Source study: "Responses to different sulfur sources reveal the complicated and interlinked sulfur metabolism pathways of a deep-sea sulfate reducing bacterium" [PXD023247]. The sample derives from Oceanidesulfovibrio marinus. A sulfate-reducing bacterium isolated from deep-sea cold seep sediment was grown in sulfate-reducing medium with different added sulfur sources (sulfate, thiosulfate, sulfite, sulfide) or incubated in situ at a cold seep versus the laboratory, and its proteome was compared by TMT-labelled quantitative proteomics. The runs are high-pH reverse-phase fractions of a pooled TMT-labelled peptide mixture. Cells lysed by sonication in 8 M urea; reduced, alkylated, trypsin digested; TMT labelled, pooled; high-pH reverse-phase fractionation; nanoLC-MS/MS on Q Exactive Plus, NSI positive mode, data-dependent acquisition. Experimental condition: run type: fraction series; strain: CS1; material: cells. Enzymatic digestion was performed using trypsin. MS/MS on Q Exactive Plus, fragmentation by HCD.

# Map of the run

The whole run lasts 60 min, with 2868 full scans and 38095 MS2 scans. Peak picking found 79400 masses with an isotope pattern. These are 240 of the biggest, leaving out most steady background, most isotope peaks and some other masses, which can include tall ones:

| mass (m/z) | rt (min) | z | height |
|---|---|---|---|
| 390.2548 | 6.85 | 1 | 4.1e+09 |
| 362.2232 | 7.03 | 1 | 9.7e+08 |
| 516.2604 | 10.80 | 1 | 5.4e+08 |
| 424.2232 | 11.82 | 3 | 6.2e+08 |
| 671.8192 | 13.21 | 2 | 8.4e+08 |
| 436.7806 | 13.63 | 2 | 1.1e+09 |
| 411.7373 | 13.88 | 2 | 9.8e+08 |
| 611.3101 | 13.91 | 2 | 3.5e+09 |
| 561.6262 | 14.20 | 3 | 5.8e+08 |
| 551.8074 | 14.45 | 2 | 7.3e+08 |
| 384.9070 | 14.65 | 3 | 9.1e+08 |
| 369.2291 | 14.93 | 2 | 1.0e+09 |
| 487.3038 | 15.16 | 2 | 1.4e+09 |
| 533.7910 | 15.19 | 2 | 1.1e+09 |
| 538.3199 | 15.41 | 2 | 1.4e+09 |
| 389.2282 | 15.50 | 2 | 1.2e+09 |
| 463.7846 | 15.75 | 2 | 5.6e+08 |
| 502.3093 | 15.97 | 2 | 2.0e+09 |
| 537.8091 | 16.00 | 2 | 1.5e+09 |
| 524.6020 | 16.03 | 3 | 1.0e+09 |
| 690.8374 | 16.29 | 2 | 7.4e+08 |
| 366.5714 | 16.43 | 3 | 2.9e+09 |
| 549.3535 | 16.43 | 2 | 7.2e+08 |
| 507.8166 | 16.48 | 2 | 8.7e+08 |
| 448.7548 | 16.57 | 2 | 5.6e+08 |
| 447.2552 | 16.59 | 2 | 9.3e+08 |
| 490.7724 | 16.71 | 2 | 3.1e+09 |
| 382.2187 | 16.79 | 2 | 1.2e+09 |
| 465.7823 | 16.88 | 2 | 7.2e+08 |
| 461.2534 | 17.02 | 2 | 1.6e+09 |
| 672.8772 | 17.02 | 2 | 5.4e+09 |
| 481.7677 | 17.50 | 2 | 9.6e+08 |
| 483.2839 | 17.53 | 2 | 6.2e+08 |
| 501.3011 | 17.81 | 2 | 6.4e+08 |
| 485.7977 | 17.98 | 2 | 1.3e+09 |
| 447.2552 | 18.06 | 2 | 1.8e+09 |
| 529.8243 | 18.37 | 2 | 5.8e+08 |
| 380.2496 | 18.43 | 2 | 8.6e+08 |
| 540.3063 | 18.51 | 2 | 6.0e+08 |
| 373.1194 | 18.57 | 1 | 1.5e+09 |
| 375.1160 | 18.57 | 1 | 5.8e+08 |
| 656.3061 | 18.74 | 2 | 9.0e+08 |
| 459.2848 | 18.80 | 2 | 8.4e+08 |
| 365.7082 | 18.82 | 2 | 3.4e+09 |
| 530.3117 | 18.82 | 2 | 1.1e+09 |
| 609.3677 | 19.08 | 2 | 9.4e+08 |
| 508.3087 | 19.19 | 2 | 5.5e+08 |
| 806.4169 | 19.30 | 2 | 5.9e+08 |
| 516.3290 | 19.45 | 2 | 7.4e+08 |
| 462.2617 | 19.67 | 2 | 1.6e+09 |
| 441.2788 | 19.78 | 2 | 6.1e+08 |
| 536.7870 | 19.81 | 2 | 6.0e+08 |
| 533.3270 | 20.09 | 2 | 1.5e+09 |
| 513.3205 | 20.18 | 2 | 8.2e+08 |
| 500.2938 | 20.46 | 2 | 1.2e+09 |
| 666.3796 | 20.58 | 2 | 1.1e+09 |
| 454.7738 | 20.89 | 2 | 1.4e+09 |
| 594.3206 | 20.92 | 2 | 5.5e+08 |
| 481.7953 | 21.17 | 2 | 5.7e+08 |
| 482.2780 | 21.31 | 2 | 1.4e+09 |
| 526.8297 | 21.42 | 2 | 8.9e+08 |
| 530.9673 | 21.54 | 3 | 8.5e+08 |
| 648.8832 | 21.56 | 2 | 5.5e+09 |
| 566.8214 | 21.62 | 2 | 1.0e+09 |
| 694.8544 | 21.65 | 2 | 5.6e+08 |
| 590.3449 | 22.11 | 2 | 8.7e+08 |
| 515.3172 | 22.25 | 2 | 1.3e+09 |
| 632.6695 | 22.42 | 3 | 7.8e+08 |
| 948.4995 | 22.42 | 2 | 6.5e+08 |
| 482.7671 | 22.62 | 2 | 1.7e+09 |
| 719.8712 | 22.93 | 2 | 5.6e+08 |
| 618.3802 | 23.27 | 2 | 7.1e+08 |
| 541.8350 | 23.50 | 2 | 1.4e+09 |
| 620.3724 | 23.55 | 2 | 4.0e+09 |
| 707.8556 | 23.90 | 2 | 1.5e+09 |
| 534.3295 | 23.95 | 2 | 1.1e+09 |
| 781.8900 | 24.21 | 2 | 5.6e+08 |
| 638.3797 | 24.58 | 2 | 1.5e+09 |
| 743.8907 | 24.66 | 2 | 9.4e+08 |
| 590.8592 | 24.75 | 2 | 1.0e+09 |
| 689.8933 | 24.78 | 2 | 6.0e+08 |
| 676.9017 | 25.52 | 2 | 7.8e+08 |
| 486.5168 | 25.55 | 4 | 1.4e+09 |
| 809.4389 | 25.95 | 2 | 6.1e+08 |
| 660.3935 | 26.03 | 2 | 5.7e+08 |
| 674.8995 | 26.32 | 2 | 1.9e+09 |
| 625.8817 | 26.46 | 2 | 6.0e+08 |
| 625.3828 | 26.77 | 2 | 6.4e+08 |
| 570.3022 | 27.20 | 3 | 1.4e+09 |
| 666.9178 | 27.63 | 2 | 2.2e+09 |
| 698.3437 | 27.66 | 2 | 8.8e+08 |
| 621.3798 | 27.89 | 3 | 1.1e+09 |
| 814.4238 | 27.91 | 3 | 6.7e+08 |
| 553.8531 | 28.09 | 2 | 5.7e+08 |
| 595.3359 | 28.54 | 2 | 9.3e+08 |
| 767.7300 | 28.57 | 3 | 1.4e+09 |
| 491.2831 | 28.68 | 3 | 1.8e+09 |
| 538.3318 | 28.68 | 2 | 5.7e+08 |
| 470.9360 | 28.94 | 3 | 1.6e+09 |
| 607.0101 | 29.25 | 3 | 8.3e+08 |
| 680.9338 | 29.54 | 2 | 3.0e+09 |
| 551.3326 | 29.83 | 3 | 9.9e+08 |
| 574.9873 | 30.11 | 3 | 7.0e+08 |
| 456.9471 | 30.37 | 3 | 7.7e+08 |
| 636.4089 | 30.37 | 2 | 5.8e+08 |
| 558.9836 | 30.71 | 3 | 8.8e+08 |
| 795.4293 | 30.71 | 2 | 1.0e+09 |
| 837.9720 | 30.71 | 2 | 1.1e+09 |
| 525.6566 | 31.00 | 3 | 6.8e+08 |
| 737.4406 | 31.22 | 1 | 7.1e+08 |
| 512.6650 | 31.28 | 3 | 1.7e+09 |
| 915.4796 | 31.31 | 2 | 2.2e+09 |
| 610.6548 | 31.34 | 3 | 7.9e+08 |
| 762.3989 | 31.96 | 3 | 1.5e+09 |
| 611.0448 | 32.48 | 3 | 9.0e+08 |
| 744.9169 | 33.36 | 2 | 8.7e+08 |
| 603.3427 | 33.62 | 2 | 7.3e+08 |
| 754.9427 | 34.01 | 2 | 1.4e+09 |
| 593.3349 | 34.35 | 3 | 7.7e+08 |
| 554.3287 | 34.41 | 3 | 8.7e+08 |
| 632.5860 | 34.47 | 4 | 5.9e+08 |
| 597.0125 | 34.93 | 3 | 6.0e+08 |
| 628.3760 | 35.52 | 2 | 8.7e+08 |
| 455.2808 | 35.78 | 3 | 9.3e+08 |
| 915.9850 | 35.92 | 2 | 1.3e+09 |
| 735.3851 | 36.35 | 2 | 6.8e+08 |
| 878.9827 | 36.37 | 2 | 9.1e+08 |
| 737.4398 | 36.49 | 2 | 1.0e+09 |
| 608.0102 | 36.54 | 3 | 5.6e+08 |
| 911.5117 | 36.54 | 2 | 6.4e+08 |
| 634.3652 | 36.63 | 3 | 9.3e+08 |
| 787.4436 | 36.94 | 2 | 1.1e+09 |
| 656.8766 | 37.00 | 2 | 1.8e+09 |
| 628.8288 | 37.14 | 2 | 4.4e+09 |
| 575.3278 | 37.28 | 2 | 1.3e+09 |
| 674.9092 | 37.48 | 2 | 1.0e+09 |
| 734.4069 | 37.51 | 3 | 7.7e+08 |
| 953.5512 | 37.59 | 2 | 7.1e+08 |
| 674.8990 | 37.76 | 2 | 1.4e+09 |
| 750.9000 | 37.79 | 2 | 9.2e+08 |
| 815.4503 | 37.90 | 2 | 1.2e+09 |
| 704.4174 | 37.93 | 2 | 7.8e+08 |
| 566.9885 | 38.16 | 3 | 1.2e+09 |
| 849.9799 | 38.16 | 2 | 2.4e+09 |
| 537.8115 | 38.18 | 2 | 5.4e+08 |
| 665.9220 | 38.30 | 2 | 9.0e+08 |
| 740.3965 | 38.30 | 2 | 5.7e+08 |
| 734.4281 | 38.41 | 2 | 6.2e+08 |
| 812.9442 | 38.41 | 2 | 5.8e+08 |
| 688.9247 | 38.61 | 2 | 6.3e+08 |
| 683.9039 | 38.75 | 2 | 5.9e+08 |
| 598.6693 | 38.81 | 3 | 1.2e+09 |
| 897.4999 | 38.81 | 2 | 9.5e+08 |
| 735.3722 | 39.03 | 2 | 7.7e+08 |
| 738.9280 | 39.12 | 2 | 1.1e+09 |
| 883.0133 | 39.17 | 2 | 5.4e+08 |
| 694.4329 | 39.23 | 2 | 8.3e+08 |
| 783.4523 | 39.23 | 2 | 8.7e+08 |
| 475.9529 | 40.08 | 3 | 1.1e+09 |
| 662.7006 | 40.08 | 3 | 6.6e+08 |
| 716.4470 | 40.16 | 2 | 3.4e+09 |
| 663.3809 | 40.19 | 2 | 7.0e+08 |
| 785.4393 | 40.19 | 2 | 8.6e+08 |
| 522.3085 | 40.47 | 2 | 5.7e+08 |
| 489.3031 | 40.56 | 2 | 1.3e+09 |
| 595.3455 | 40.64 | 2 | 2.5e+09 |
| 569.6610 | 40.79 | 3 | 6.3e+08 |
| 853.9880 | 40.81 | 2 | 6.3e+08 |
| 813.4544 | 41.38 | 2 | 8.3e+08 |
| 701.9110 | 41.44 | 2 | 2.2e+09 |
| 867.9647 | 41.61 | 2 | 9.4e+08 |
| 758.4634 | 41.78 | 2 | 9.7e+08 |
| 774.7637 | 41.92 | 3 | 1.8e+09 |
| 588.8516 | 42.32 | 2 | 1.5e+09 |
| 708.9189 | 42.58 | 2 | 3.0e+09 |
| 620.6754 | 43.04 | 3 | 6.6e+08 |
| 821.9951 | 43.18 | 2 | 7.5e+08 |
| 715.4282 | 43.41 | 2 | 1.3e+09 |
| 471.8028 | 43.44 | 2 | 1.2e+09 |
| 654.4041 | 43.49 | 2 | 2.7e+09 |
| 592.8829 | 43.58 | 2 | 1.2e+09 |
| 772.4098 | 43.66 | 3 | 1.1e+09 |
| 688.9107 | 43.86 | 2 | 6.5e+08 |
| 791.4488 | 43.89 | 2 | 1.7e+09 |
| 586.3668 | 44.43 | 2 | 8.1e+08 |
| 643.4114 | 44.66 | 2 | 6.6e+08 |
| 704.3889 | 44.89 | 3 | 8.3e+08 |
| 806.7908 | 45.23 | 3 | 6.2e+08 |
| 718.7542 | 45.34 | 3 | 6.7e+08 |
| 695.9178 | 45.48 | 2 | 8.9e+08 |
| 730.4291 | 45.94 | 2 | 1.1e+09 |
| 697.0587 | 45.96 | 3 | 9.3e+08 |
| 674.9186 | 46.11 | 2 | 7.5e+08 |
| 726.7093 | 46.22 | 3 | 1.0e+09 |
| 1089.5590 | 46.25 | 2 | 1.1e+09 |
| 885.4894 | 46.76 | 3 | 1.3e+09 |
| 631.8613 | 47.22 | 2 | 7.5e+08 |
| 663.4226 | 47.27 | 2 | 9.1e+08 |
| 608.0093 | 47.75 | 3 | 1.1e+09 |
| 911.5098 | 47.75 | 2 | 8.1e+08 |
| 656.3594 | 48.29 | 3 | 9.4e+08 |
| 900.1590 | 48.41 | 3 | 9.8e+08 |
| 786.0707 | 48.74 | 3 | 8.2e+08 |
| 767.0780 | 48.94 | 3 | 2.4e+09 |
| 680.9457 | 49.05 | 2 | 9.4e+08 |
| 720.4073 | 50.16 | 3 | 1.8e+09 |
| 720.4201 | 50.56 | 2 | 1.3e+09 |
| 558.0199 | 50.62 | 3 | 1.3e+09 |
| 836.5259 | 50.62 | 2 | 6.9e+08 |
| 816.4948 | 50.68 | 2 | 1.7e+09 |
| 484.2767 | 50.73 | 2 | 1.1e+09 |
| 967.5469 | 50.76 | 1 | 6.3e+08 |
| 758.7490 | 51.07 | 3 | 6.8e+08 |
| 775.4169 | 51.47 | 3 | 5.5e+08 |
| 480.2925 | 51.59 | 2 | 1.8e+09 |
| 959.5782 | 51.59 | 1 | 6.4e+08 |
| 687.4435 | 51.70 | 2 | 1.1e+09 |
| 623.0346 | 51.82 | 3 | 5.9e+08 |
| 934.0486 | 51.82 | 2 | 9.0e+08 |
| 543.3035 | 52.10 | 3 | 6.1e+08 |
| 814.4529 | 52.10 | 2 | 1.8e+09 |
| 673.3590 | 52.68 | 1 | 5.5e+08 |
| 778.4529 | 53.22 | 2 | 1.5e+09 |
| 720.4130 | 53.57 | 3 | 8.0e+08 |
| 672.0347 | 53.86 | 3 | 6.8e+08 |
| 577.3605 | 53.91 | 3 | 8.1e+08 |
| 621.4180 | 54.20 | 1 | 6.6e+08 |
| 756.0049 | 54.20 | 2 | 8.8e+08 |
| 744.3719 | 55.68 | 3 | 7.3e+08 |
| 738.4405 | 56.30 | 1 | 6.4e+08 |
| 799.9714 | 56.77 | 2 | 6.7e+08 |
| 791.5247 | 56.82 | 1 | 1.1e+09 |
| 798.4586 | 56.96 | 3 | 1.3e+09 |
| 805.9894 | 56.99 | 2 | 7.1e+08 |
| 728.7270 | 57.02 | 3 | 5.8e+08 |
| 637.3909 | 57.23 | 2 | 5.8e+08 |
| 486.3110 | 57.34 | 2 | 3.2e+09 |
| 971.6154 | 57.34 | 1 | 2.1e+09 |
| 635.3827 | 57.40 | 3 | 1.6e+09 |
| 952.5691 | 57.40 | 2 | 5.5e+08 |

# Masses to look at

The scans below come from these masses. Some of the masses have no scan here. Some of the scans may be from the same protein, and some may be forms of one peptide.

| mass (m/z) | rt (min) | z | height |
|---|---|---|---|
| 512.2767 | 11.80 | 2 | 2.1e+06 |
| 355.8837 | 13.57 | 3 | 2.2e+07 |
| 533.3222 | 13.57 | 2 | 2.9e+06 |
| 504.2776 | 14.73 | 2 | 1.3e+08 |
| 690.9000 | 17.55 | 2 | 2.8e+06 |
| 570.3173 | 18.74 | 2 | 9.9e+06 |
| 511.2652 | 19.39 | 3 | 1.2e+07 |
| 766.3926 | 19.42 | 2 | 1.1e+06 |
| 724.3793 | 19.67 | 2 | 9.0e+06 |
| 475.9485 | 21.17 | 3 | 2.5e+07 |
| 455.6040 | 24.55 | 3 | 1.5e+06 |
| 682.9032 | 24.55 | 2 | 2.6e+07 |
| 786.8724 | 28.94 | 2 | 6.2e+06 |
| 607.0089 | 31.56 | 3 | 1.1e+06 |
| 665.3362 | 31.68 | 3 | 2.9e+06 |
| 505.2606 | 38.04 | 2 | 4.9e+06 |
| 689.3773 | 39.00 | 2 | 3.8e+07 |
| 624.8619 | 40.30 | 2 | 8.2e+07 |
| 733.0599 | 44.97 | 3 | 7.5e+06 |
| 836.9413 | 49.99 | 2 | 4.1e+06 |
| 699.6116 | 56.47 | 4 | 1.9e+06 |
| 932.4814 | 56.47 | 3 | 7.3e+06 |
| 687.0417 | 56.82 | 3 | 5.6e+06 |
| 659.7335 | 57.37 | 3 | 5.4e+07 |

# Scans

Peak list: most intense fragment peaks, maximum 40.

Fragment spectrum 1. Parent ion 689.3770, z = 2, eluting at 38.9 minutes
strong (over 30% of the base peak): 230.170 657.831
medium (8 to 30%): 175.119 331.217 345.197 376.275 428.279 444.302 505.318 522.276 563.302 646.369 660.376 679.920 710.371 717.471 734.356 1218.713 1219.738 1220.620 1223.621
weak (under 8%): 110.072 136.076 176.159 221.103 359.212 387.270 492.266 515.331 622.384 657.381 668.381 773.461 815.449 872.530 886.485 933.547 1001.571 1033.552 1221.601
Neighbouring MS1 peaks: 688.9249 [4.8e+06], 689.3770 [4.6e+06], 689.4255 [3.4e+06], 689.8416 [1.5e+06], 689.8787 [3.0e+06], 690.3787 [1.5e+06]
Peak assignments:
ion	m/z
Y immonium	136.076
intact tag	230.170
b1	345.197
y1	376.275
b2	492.266
y2	505.318
b3	563.302
y3	668.381
b4	710.371
y4	815.449
y5	886.485
y6	1033.552
Top candidate: (tmt)-DFAFYEK(tmt)
ID confidence: 0.99
Next best: none found
Likely interfering peptide: (tmt)-TITDLVEK(tmt), 2+, precursor 688.93. Ions: b2 444.302, b4 660.376, y4 717.471, b5 773.461, b6 872.530, y6 933.547, b7 1001.571

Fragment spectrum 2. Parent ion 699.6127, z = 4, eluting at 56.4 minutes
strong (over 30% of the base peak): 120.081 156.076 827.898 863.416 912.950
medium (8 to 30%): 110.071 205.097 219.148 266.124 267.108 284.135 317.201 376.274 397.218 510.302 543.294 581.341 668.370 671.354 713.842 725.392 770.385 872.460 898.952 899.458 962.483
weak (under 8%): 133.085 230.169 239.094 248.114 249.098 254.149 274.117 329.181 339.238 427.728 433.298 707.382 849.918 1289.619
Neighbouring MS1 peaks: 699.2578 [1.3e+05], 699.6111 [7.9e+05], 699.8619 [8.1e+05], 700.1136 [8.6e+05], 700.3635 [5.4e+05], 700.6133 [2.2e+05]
Peak assignments:
ion	m/z
H immonium	110.071
F immonium	120.081
y1	156.076
int(FG)	205.097
intact tag	230.169
y2-H2O	266.124
y2-NH3	267.108
y2	284.135
b1	317.201
int(GSAL)	329.181
y3	397.218
y8-H2O^2	427.728
y4	510.302
b3	543.294
y5	581.341
y6	668.370
b4	671.354
y7-H2O	707.382
b11^2	713.842
y7	725.392
b12^2	770.385
b13^2	827.898
b14^2	863.416
y8	872.460
b6	899.458
b15^2	912.950
b16^2	962.483
b10	1289.619
Top candidate: (tmt)-SPEQLDAFGDHLDAVVFGSALIQH
ID confidence: 0.99
Next best: none found

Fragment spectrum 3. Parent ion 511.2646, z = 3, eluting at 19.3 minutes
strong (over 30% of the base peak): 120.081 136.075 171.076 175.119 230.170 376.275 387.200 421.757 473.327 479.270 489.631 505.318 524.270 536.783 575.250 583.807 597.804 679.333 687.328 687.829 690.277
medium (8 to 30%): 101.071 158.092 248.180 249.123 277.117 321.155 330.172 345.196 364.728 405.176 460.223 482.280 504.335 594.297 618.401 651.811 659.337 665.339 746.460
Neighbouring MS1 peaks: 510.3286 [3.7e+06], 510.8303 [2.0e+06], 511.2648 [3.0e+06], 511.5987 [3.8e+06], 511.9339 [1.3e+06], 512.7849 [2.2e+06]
Peak assignments:
ion	m/z
F immonium	120.081
Y immonium	136.075
y1-NH3	158.092
y1	175.119
intact tag	230.170
y2-NH3	321.155
b1	345.196
y4^2	421.757
b2	460.223
y5^2	479.270
b5^2	524.270
y6^2	536.783
b3	575.250
y7^2	594.297
b6^2	597.804
b7^2	679.333
b4	690.277
Top candidate: (tmt)-DDDDK(tmt)FYR
ID confidence: 0.99
Next best: none found

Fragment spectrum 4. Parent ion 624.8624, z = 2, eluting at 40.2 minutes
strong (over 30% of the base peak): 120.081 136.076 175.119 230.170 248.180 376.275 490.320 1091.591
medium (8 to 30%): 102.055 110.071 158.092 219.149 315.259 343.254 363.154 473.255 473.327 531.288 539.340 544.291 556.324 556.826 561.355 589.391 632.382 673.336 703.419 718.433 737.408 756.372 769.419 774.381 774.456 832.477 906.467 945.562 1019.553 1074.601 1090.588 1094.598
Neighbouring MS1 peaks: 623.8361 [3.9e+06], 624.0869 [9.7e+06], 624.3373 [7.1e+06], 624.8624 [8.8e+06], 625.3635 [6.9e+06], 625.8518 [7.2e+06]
Peak assignments:
ion	m/z
E immonium	102.055
F immonium	120.081
y1-NH3	158.092
y1	175.119
intact tag	230.170
a1	315.259
b1	343.254
b2	490.320
y4	531.288
b3	589.391
b4	718.433
b5	832.477
y7	906.467
b6	945.562
b7	1074.601
Top candidate: (tmt)-LFVENLER
ID confidence: 0.99
Next best: none found
Likely interfering peptide: (tmt)-STTLAAIM(ox)DYANK(tmt), 3+, precursor 625.01. Ions: y1 376.275, y3 561.355, b4 632.382, b5 703.419, b6 774.456

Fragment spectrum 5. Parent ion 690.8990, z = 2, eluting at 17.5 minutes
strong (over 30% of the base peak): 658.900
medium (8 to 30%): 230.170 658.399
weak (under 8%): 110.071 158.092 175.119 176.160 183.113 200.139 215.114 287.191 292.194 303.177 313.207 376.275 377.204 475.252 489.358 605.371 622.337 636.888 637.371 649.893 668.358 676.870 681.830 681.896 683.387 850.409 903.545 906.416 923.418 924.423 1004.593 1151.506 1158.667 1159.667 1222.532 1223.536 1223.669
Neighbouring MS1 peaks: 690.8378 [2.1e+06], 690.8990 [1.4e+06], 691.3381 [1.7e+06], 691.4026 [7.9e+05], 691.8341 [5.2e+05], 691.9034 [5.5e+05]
Peak assignments:
ion	m/z
intact tag	230.170
y1	376.275
b1	377.204
y2	489.358
precursor-CH4SO^2	658.900
precursor-H2O^2	681.896
y7	903.545
y8	1004.593
Top candidate: (tmt)-M(ox)TGTAGQLK(tmt)
ID confidence: 0.65
Next best: none found

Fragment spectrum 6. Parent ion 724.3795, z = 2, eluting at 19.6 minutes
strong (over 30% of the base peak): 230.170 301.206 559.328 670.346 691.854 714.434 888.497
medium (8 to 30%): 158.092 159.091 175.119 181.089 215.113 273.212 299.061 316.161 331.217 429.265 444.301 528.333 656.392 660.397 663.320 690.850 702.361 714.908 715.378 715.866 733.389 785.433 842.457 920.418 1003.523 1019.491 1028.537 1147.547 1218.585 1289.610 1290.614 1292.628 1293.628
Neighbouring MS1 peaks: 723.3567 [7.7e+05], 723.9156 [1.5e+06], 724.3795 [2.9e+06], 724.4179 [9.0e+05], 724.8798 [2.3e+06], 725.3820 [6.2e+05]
Peak assignments:
ion	m/z
y1-NH3	158.092
W immonium	159.091
y1	175.119
y2-NH3	215.113
intact tag	230.170
a1	273.212
b1	301.206
y3-NH3	316.161
b2	429.265
b3	528.333
b4	656.392
y6	663.320
precursor-H2O^2	715.378
precursor-NH3^2	715.866
b5	785.433
b6	842.457
y8	920.418
y9	1019.491
b7	1028.537
y10	1147.547
Top candidate: (tmt)-AQVQEGWSTGR
ID confidence: 0.99
Next best: none found

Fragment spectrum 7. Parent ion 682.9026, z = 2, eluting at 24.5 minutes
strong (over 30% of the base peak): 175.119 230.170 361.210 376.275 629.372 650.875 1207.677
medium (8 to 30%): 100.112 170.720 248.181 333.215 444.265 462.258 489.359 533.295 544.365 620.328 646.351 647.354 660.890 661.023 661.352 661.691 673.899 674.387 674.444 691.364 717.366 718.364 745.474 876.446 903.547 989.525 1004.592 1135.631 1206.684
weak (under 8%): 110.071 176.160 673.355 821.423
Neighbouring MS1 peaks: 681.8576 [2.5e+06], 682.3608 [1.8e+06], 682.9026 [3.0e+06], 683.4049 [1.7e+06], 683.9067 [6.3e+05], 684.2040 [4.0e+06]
Peak assignments:
ion	m/z
intact tag	230.170
a1	333.215
b1	361.210
y1	376.275
b2	462.258
y2	489.359
b4	620.328
b5-H2O	673.355
precursor-H2O^2	673.899
precursor-NH3^2	674.387
y4	674.444
b5	691.364
y5	745.474
b7	876.446
y7	903.547
b8	989.525
y8	1004.592
Top candidate: (tmt)-MTGTAGQLK(tmt)
ID confidence: 0.99
Next best: none found

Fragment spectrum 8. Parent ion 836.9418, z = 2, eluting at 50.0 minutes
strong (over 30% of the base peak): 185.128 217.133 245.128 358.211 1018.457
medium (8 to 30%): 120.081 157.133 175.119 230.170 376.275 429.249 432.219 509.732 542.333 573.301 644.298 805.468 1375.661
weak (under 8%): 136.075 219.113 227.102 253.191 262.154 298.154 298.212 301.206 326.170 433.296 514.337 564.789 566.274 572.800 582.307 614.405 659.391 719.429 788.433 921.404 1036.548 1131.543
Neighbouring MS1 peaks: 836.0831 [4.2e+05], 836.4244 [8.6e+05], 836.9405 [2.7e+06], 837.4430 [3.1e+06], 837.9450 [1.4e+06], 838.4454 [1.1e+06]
Peak assignments:
ion	m/z
F immonium	120.081
Y immonium	136.075
a2	157.133
y1	175.119
b2	185.128
int(PF-CO)	217.133
int(PF)	245.128
b3	298.212
int(IPF)	358.211
y3	432.219
y9^2	509.732
a5	514.337
b5	542.333
y10^2	566.274
y5	644.298
y8	921.404
y9	1018.457
y10	1131.543
y12	1375.661
Top candidate: ALIPFLPGGYPDQER
ID confidence: 0.99
Next best: none found

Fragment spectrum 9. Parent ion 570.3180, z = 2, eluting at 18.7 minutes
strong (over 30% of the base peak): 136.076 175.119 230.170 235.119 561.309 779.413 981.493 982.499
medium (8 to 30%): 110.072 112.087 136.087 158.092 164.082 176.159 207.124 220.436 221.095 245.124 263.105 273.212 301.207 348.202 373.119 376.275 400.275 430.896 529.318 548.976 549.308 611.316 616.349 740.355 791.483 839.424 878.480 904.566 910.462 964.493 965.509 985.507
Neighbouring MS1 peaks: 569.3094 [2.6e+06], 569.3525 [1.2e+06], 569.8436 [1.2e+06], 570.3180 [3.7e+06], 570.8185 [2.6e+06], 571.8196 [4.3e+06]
Peak assignments:
ion	m/z
R-NH3 immonium	112.087
Y immonium	136.076
y1-NH3	158.092
y1	175.119
intact tag	230.170
y2-NH3	245.124
a1	273.212
b1	301.207
b2	400.275
b3	529.318
precursor-H2O^2	561.309
y5	611.316
b4	616.349
y6	740.355
b5	779.413
y7	839.424
b6	878.480
b7	965.509
Top candidate: (tmt)-AVESYVSR
ID confidence: 0.99
Next best: none found

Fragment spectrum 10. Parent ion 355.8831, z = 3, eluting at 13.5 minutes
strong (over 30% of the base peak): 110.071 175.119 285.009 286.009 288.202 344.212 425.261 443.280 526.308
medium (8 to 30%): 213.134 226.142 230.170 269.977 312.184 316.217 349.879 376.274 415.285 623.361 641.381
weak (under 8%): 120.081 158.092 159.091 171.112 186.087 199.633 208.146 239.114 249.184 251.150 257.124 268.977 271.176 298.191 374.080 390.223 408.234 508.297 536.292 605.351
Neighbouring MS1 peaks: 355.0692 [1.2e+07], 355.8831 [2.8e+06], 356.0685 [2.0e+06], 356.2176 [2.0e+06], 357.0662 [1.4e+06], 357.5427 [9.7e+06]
Peak assignments:
ion	m/z
H immonium	110.071
y1-NH3	158.092
y1	175.119
y3^2	213.134
intact tag	230.170
int(TH)	239.114
int(HL)	251.150
y2-NH3	271.176
y2	288.202
y5^2	312.184
a1	316.217
b1	344.212
precursor-H2O^3	349.879
y3-NH3	408.234
a2	415.285
y3	425.261
b2	443.280
y4-H2O	508.297
y4	526.308
y5-H2O	605.351
y5	623.361
b4	641.381
Top candidate: (tmt)-NVPTHLR
ID confidence: 0.99
Next best: none found

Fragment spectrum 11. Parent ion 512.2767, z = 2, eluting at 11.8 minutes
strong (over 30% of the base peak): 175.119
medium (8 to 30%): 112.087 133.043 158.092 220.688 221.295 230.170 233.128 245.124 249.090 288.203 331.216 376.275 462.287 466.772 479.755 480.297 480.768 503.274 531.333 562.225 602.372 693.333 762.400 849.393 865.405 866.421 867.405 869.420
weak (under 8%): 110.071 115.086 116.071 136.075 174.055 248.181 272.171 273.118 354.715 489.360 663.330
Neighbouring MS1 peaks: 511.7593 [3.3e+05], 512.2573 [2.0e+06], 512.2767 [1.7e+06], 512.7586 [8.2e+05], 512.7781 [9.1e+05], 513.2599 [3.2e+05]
Peak assignments:
ion	m/z
R-NH3 immonium	112.087
C(cam) immonium	133.043
y1-NH3	158.092
y1	175.119
intact tag	230.170
y2-NH3	245.124
b1	331.216
precursor-H2O^2	503.274
b3	531.333
b4	602.372
y6	693.333
b5	762.400
Top candidate: (tmt)-TSLAC(cam)SR
ID confidence: 0.99
Next best: none found

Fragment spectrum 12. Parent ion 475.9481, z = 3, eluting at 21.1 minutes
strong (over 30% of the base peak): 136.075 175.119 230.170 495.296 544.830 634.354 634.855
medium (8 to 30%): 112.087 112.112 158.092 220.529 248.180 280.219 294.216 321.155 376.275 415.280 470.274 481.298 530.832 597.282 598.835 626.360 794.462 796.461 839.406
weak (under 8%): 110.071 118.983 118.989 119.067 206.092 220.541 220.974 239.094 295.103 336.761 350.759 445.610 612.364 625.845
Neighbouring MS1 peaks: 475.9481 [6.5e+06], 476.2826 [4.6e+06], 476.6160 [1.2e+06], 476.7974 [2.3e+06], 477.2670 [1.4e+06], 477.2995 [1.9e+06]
Peak assignments:
ion	m/z
R-NH3 immonium	112.087
Y immonium	136.075
y1-NH3	158.092
y1	175.119
intact tag	230.170
b1^2	294.216
y2-NH3	321.155
b2^2	350.759
b3^2	415.280
precursor-NH3^3	470.274
b4^2	495.296
b5^2	544.830
y4	597.282
b6^2	626.360
y6	839.406
Top candidate: (tmt)-K(tmt)LEC(cam)VYR
ID confidence: 0.99
Next best: none found

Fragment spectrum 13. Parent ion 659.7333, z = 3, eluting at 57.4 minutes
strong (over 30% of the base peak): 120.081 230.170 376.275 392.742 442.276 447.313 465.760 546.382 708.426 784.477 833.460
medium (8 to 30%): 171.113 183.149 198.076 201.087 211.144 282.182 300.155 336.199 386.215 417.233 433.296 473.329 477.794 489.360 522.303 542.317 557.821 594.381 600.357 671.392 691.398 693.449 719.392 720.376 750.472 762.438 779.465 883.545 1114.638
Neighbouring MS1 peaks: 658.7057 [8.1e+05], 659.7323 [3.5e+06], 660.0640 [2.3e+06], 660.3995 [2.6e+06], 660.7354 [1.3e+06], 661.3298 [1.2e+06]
Peak assignments:
ion	m/z
F immonium	120.081
intact tag	230.170
int(PLA)	282.182
y1	376.275
y2	489.360
y3	546.382
y4	693.449
b4	720.376
y5	750.472
b5	833.460
b8	1114.638
Top candidate: (tmt)-EVFDLPLALGFGIK(tmt)
ID confidence: 0.99
Next best: none found

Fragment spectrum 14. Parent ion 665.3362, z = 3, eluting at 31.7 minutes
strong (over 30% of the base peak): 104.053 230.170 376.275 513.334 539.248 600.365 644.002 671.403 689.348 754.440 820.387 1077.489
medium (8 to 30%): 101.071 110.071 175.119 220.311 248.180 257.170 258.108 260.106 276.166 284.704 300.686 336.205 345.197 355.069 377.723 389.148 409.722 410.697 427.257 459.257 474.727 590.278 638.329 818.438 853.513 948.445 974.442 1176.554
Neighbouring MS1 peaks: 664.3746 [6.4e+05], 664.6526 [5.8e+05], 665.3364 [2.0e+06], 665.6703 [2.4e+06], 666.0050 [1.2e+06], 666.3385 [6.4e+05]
Peak assignments:
ion	m/z
Q immonium	101.071
M immonium	104.053
H immonium	110.071
intact tag	230.170
y2^2	257.170
int(QE)	258.108
int(MQ)	260.106
y3^2	300.686
y4^2	336.205
b1	345.197
y1	376.275
y5-CH4SO^2	377.723
int(MQE)	389.148
y5^2	409.722
y6-CH4SO^2	427.257
y6^2	459.257
y2	513.334
b4	590.278
y3	600.365
precursor-CH4SO^3	644.002
y4	671.403
b5	689.348
y5-CH4SO	754.440
y5	818.438
b6	820.387
y6-CH4SO	853.513
b7	948.445
b8	1077.489
b9	1176.554
Top candidate: (tmt)-DMGGVMQEVM(ox)ASHK(tmt)
ID confidence: 0.99
Next best: none found

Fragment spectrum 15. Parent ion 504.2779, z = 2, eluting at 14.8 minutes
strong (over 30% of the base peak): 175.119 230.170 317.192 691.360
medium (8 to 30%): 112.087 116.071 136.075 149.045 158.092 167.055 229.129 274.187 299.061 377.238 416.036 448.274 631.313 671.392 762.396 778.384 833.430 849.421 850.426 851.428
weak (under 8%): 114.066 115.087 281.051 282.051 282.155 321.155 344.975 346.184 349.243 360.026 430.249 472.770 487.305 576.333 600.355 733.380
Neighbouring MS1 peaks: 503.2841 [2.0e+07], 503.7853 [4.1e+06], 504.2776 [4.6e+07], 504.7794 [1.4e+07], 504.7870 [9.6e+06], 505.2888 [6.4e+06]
Peak assignments:
ion	m/z
R-NH3 immonium	112.087
y1-NH3	158.092
y1	175.119
y2-NH3	229.129
intact tag	230.170
y3	317.192
a1	349.243
b1	377.238
b2	448.274
b3	576.333
y6	631.313
b4	691.360
b5	762.396
b6	833.430
Top candidate: (tmt)-FAQDAAR
ID confidence: 0.98
Next best: none found

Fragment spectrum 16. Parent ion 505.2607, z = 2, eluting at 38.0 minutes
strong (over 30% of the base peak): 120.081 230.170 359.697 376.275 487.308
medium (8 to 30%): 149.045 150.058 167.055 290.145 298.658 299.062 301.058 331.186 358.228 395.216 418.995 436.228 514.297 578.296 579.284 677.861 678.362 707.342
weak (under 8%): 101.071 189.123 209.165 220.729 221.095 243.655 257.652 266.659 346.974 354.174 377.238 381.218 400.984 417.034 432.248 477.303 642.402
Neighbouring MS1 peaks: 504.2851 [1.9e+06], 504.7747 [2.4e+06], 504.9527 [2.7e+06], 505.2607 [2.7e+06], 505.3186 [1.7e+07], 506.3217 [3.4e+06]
Peak assignments:
ion	m/z
F immonium	120.081
y1	150.058
y2	221.095
intact tag	230.170
b4^2	359.697
b1	377.238
b5^2	395.216
b2	514.297
Top candidate: (tmt)-FHFGAAM
ID confidence: 0.95
Next best: none found

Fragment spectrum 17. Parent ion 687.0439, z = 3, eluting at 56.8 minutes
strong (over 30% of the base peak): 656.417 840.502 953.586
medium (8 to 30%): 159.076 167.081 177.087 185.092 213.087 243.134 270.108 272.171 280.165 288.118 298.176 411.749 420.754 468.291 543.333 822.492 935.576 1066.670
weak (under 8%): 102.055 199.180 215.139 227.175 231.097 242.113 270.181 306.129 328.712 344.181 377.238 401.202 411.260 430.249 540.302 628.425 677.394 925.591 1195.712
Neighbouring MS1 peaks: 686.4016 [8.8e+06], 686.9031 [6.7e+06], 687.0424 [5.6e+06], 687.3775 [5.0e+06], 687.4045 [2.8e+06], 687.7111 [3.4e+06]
Peak assignments:
ion	m/z
E immonium	102.055
y2	272.171
b1	377.238
y9-H2O^2	540.302
Top candidate: (tmt)-FVSPAC(cam)ALEIEVLEPR
ID confidence: 0.60
Next best: none found
Likely interfering peptide: (tmt)-AELLPSLLETG, 2+, precursor 686.40. Ions: y2 177.087, y3 306.129, b2 430.249, b3 543.333, b4 656.417, b6 840.502, b7 953.586, b8 1066.670, b9 1195.712

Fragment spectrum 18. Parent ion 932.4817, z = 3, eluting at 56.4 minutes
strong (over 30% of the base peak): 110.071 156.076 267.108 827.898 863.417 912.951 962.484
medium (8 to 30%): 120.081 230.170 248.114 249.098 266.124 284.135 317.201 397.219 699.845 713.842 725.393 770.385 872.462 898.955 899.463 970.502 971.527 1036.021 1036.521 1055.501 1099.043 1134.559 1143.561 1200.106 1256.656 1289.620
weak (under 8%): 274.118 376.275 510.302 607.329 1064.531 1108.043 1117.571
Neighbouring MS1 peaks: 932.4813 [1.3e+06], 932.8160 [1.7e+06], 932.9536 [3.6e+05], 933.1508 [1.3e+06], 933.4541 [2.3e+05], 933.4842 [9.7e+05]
Same neutral mass as scan 2, in a different charge state and at about the same time. The peaks in common include scan 2's b15^2, b16^2, y1, y2, y3, y4, y7 and y8.
Peak assignments:
ion	m/z
H immonium	110.071
F immonium	120.081
y1	156.076
intact tag	230.170
y2-H2O	266.124
y2-NH3	267.108
y2	284.135
b1	317.201
y3	397.219
y4	510.302
b11^2	713.842
y7	725.393
b12^2	770.385
b13^2	827.898
b14^2	863.417
y8	872.462
b6	899.463
b15^2	912.951
b16^2	962.484
b7	970.502
y9	971.527
b17^2	1036.021
b17^2 13C	1036.521
b18^2	1064.531
b19-H2O^2	1099.043
b19^2	1108.043
b8	1117.571
b20-H2O^2	1134.559
b20^2	1143.561
b21^2	1200.106
y12	1256.656
b10	1289.620
Top candidate: (tmt)-SPEQLDAFGDHLDAVVFGSALIQH
ID confidence: 0.99
Next best: none found

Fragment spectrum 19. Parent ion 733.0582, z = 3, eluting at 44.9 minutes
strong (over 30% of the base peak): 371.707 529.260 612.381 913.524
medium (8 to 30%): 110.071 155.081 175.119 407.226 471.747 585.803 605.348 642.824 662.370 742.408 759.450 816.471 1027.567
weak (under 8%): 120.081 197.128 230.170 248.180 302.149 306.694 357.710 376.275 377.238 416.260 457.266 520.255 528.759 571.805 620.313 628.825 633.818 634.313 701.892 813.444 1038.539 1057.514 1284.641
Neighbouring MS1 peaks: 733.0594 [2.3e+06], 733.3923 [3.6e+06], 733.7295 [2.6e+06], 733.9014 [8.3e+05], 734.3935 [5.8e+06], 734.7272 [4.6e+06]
Peak assignments:
ion	m/z
H immonium	110.071
F immonium	120.081
int(PG)	155.081
y1	175.119
int(PV)	197.128
intact tag	230.170
int(PGF)	302.149
y6^2	306.694
b4^2	371.707
b1	377.238
b5^2	407.226
y4	416.260
y9^2	457.266
b6^2	471.747
b7-H2O^2	520.255
b7^2	529.260
b8^2	585.803
b3	605.348
y6	612.381
b9-H2O^2	633.818
b9-NH3^2	634.313
b9^2	642.824
b4	742.408
y7	759.450
b5	813.444
y8	816.471
y9	913.524
y10	1027.567
b7	1057.514
b9	1284.641
Top candidate: (tmt)-FIDHAEDLNPGFPVVAAR
ID confidence: 0.99
Next best: none found

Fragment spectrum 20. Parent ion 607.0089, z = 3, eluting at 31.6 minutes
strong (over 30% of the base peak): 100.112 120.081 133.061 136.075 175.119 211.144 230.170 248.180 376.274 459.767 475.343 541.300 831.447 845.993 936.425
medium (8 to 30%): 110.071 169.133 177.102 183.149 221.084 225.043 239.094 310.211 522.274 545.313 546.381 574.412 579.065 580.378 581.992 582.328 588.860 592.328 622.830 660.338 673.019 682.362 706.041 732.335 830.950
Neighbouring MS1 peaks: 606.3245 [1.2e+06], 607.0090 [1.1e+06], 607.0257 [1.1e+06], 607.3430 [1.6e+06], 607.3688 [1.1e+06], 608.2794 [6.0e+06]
Peak assignments: -
Top candidate: not identified

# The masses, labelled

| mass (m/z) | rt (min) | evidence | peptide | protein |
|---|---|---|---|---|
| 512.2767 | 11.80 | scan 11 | (tmt)-TSLAC(cam)SR | Type II secretion system protein GspE N-terminal domain-containing protein (A0ABX6NER7) |
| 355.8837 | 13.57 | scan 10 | (tmt)-NVPTHLR | Iron-containing alcohol dehydrogenase (A0ABX6NHB5) |
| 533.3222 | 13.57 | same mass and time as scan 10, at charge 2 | (tmt)-NVPTHLR | Iron-containing alcohol dehydrogenase (A0ABX6NHB5) |
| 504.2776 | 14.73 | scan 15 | (tmt)-FAQDAAR | trpA |
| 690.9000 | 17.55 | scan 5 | (tmt)-M(ox)TGTAGQLK(tmt) (uncertain) | Carboxymuconolactone decarboxylase (A0A6P1ZD54), if the peptide is right |
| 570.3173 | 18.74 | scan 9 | (tmt)-AVESYVSR | Iron-containing alcohol dehydrogenase (A0ABX6NHB5) |
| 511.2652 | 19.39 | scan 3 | (tmt)-DDDDK(tmt)FYR | GAF domain-containing protein (A0ABX6NK19) |
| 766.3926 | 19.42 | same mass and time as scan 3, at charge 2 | (tmt)-DDDDK(tmt)FYR | GAF domain-containing protein (A0ABX6NK19) |
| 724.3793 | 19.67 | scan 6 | (tmt)-AQVQEGWSTGR | N-acetyltransferase domain-containing protein (A0A6P1ZAD9) |
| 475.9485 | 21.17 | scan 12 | (tmt)-K(tmt)LEC(cam)VYR | GAF domain-containing protein (A0ABX6NK19) |
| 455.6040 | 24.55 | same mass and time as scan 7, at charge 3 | (tmt)-MTGTAGQLK(tmt) | Carboxymuconolactone decarboxylase (A0A6P1ZD54) |
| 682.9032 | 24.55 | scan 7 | (tmt)-MTGTAGQLK(tmt) | Carboxymuconolactone decarboxylase (A0A6P1ZD54) |
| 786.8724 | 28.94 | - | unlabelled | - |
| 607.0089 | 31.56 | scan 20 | unlabelled | - |
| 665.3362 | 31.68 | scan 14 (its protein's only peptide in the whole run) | (tmt)-DMGGVMQEVM(ox)ASHK(tmt) | GatB/YqeY domain-containing protein (A0ABX6NC84) (rests on one peptide) |
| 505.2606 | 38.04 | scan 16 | (tmt)-FHFGAAM | Carboxymuconolactone decarboxylase (A0A6P1ZD54) |
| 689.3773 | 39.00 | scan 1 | (tmt)-DFAFYEK(tmt) | GAF domain-containing protein (A0ABX6NK19) |
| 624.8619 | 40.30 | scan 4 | (tmt)-LFVENLER | Iron-containing alcohol dehydrogenase (A0ABX6NHB5) |
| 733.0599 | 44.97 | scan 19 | (tmt)-FIDHAEDLNPGFPVVAAR | Type II secretion system protein GspE N-terminal domain-containing protein (A0ABX6NER7) |
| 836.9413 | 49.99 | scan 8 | ALIPFLPGGYPDQER | trpA |
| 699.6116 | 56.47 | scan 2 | (tmt)-SPEQLDAFGDHLDAVVFGSALIQH | trpA |
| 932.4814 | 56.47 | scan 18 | (tmt)-SPEQLDAFGDHLDAVVFGSALIQH | trpA |
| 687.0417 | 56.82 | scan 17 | (tmt)-FVSPAC(cam)ALEIEVLEPR (uncertain) | N-acetyltransferase domain-containing protein (A0A6P1ZAD9), if the peptide is right |
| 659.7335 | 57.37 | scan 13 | (tmt)-EVFDLPLALGFGIK(tmt) | trpA |

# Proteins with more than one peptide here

- Scans 1, 3 and 12: 3 peptides of GAF domain-containing protein (E8L03_14045, A0ABX6NK19). These scans cover residues 95-101, 186-192 and 244-251 of its 316 residues.
- Scans 2, 8, 13, 15 and 18: 4 peptides of Tryptophan synthase alpha chain (trpA, A0ABX6NH40). These scans cover residues 20-34, 115-121 and 203-240 of its 255 residues.
- Scans 4, 9 and 10: 3 peptides of Iron-containing alcohol dehydrogenase (E8L03_11985, A0ABX6NHB5). These scans cover residues 201-208, 224-231 and 335-341 of its 383 residues.
- Scans 7 and 16: 2 peptides of Carboxymuconolactone decarboxylase (DQK91_16445, A0A6P1ZD54). These scans cover residues 189-204 of its 244 residues. Scan 5 may belong here too.
- Scans 11 and 19: 2 peptides of Type II secretion system protein GspE N-terminal domain-containing protein (E8L03_06720, A0ABX6NER7). These scans cover residues 120-137 and 431-437 of its 530 residues.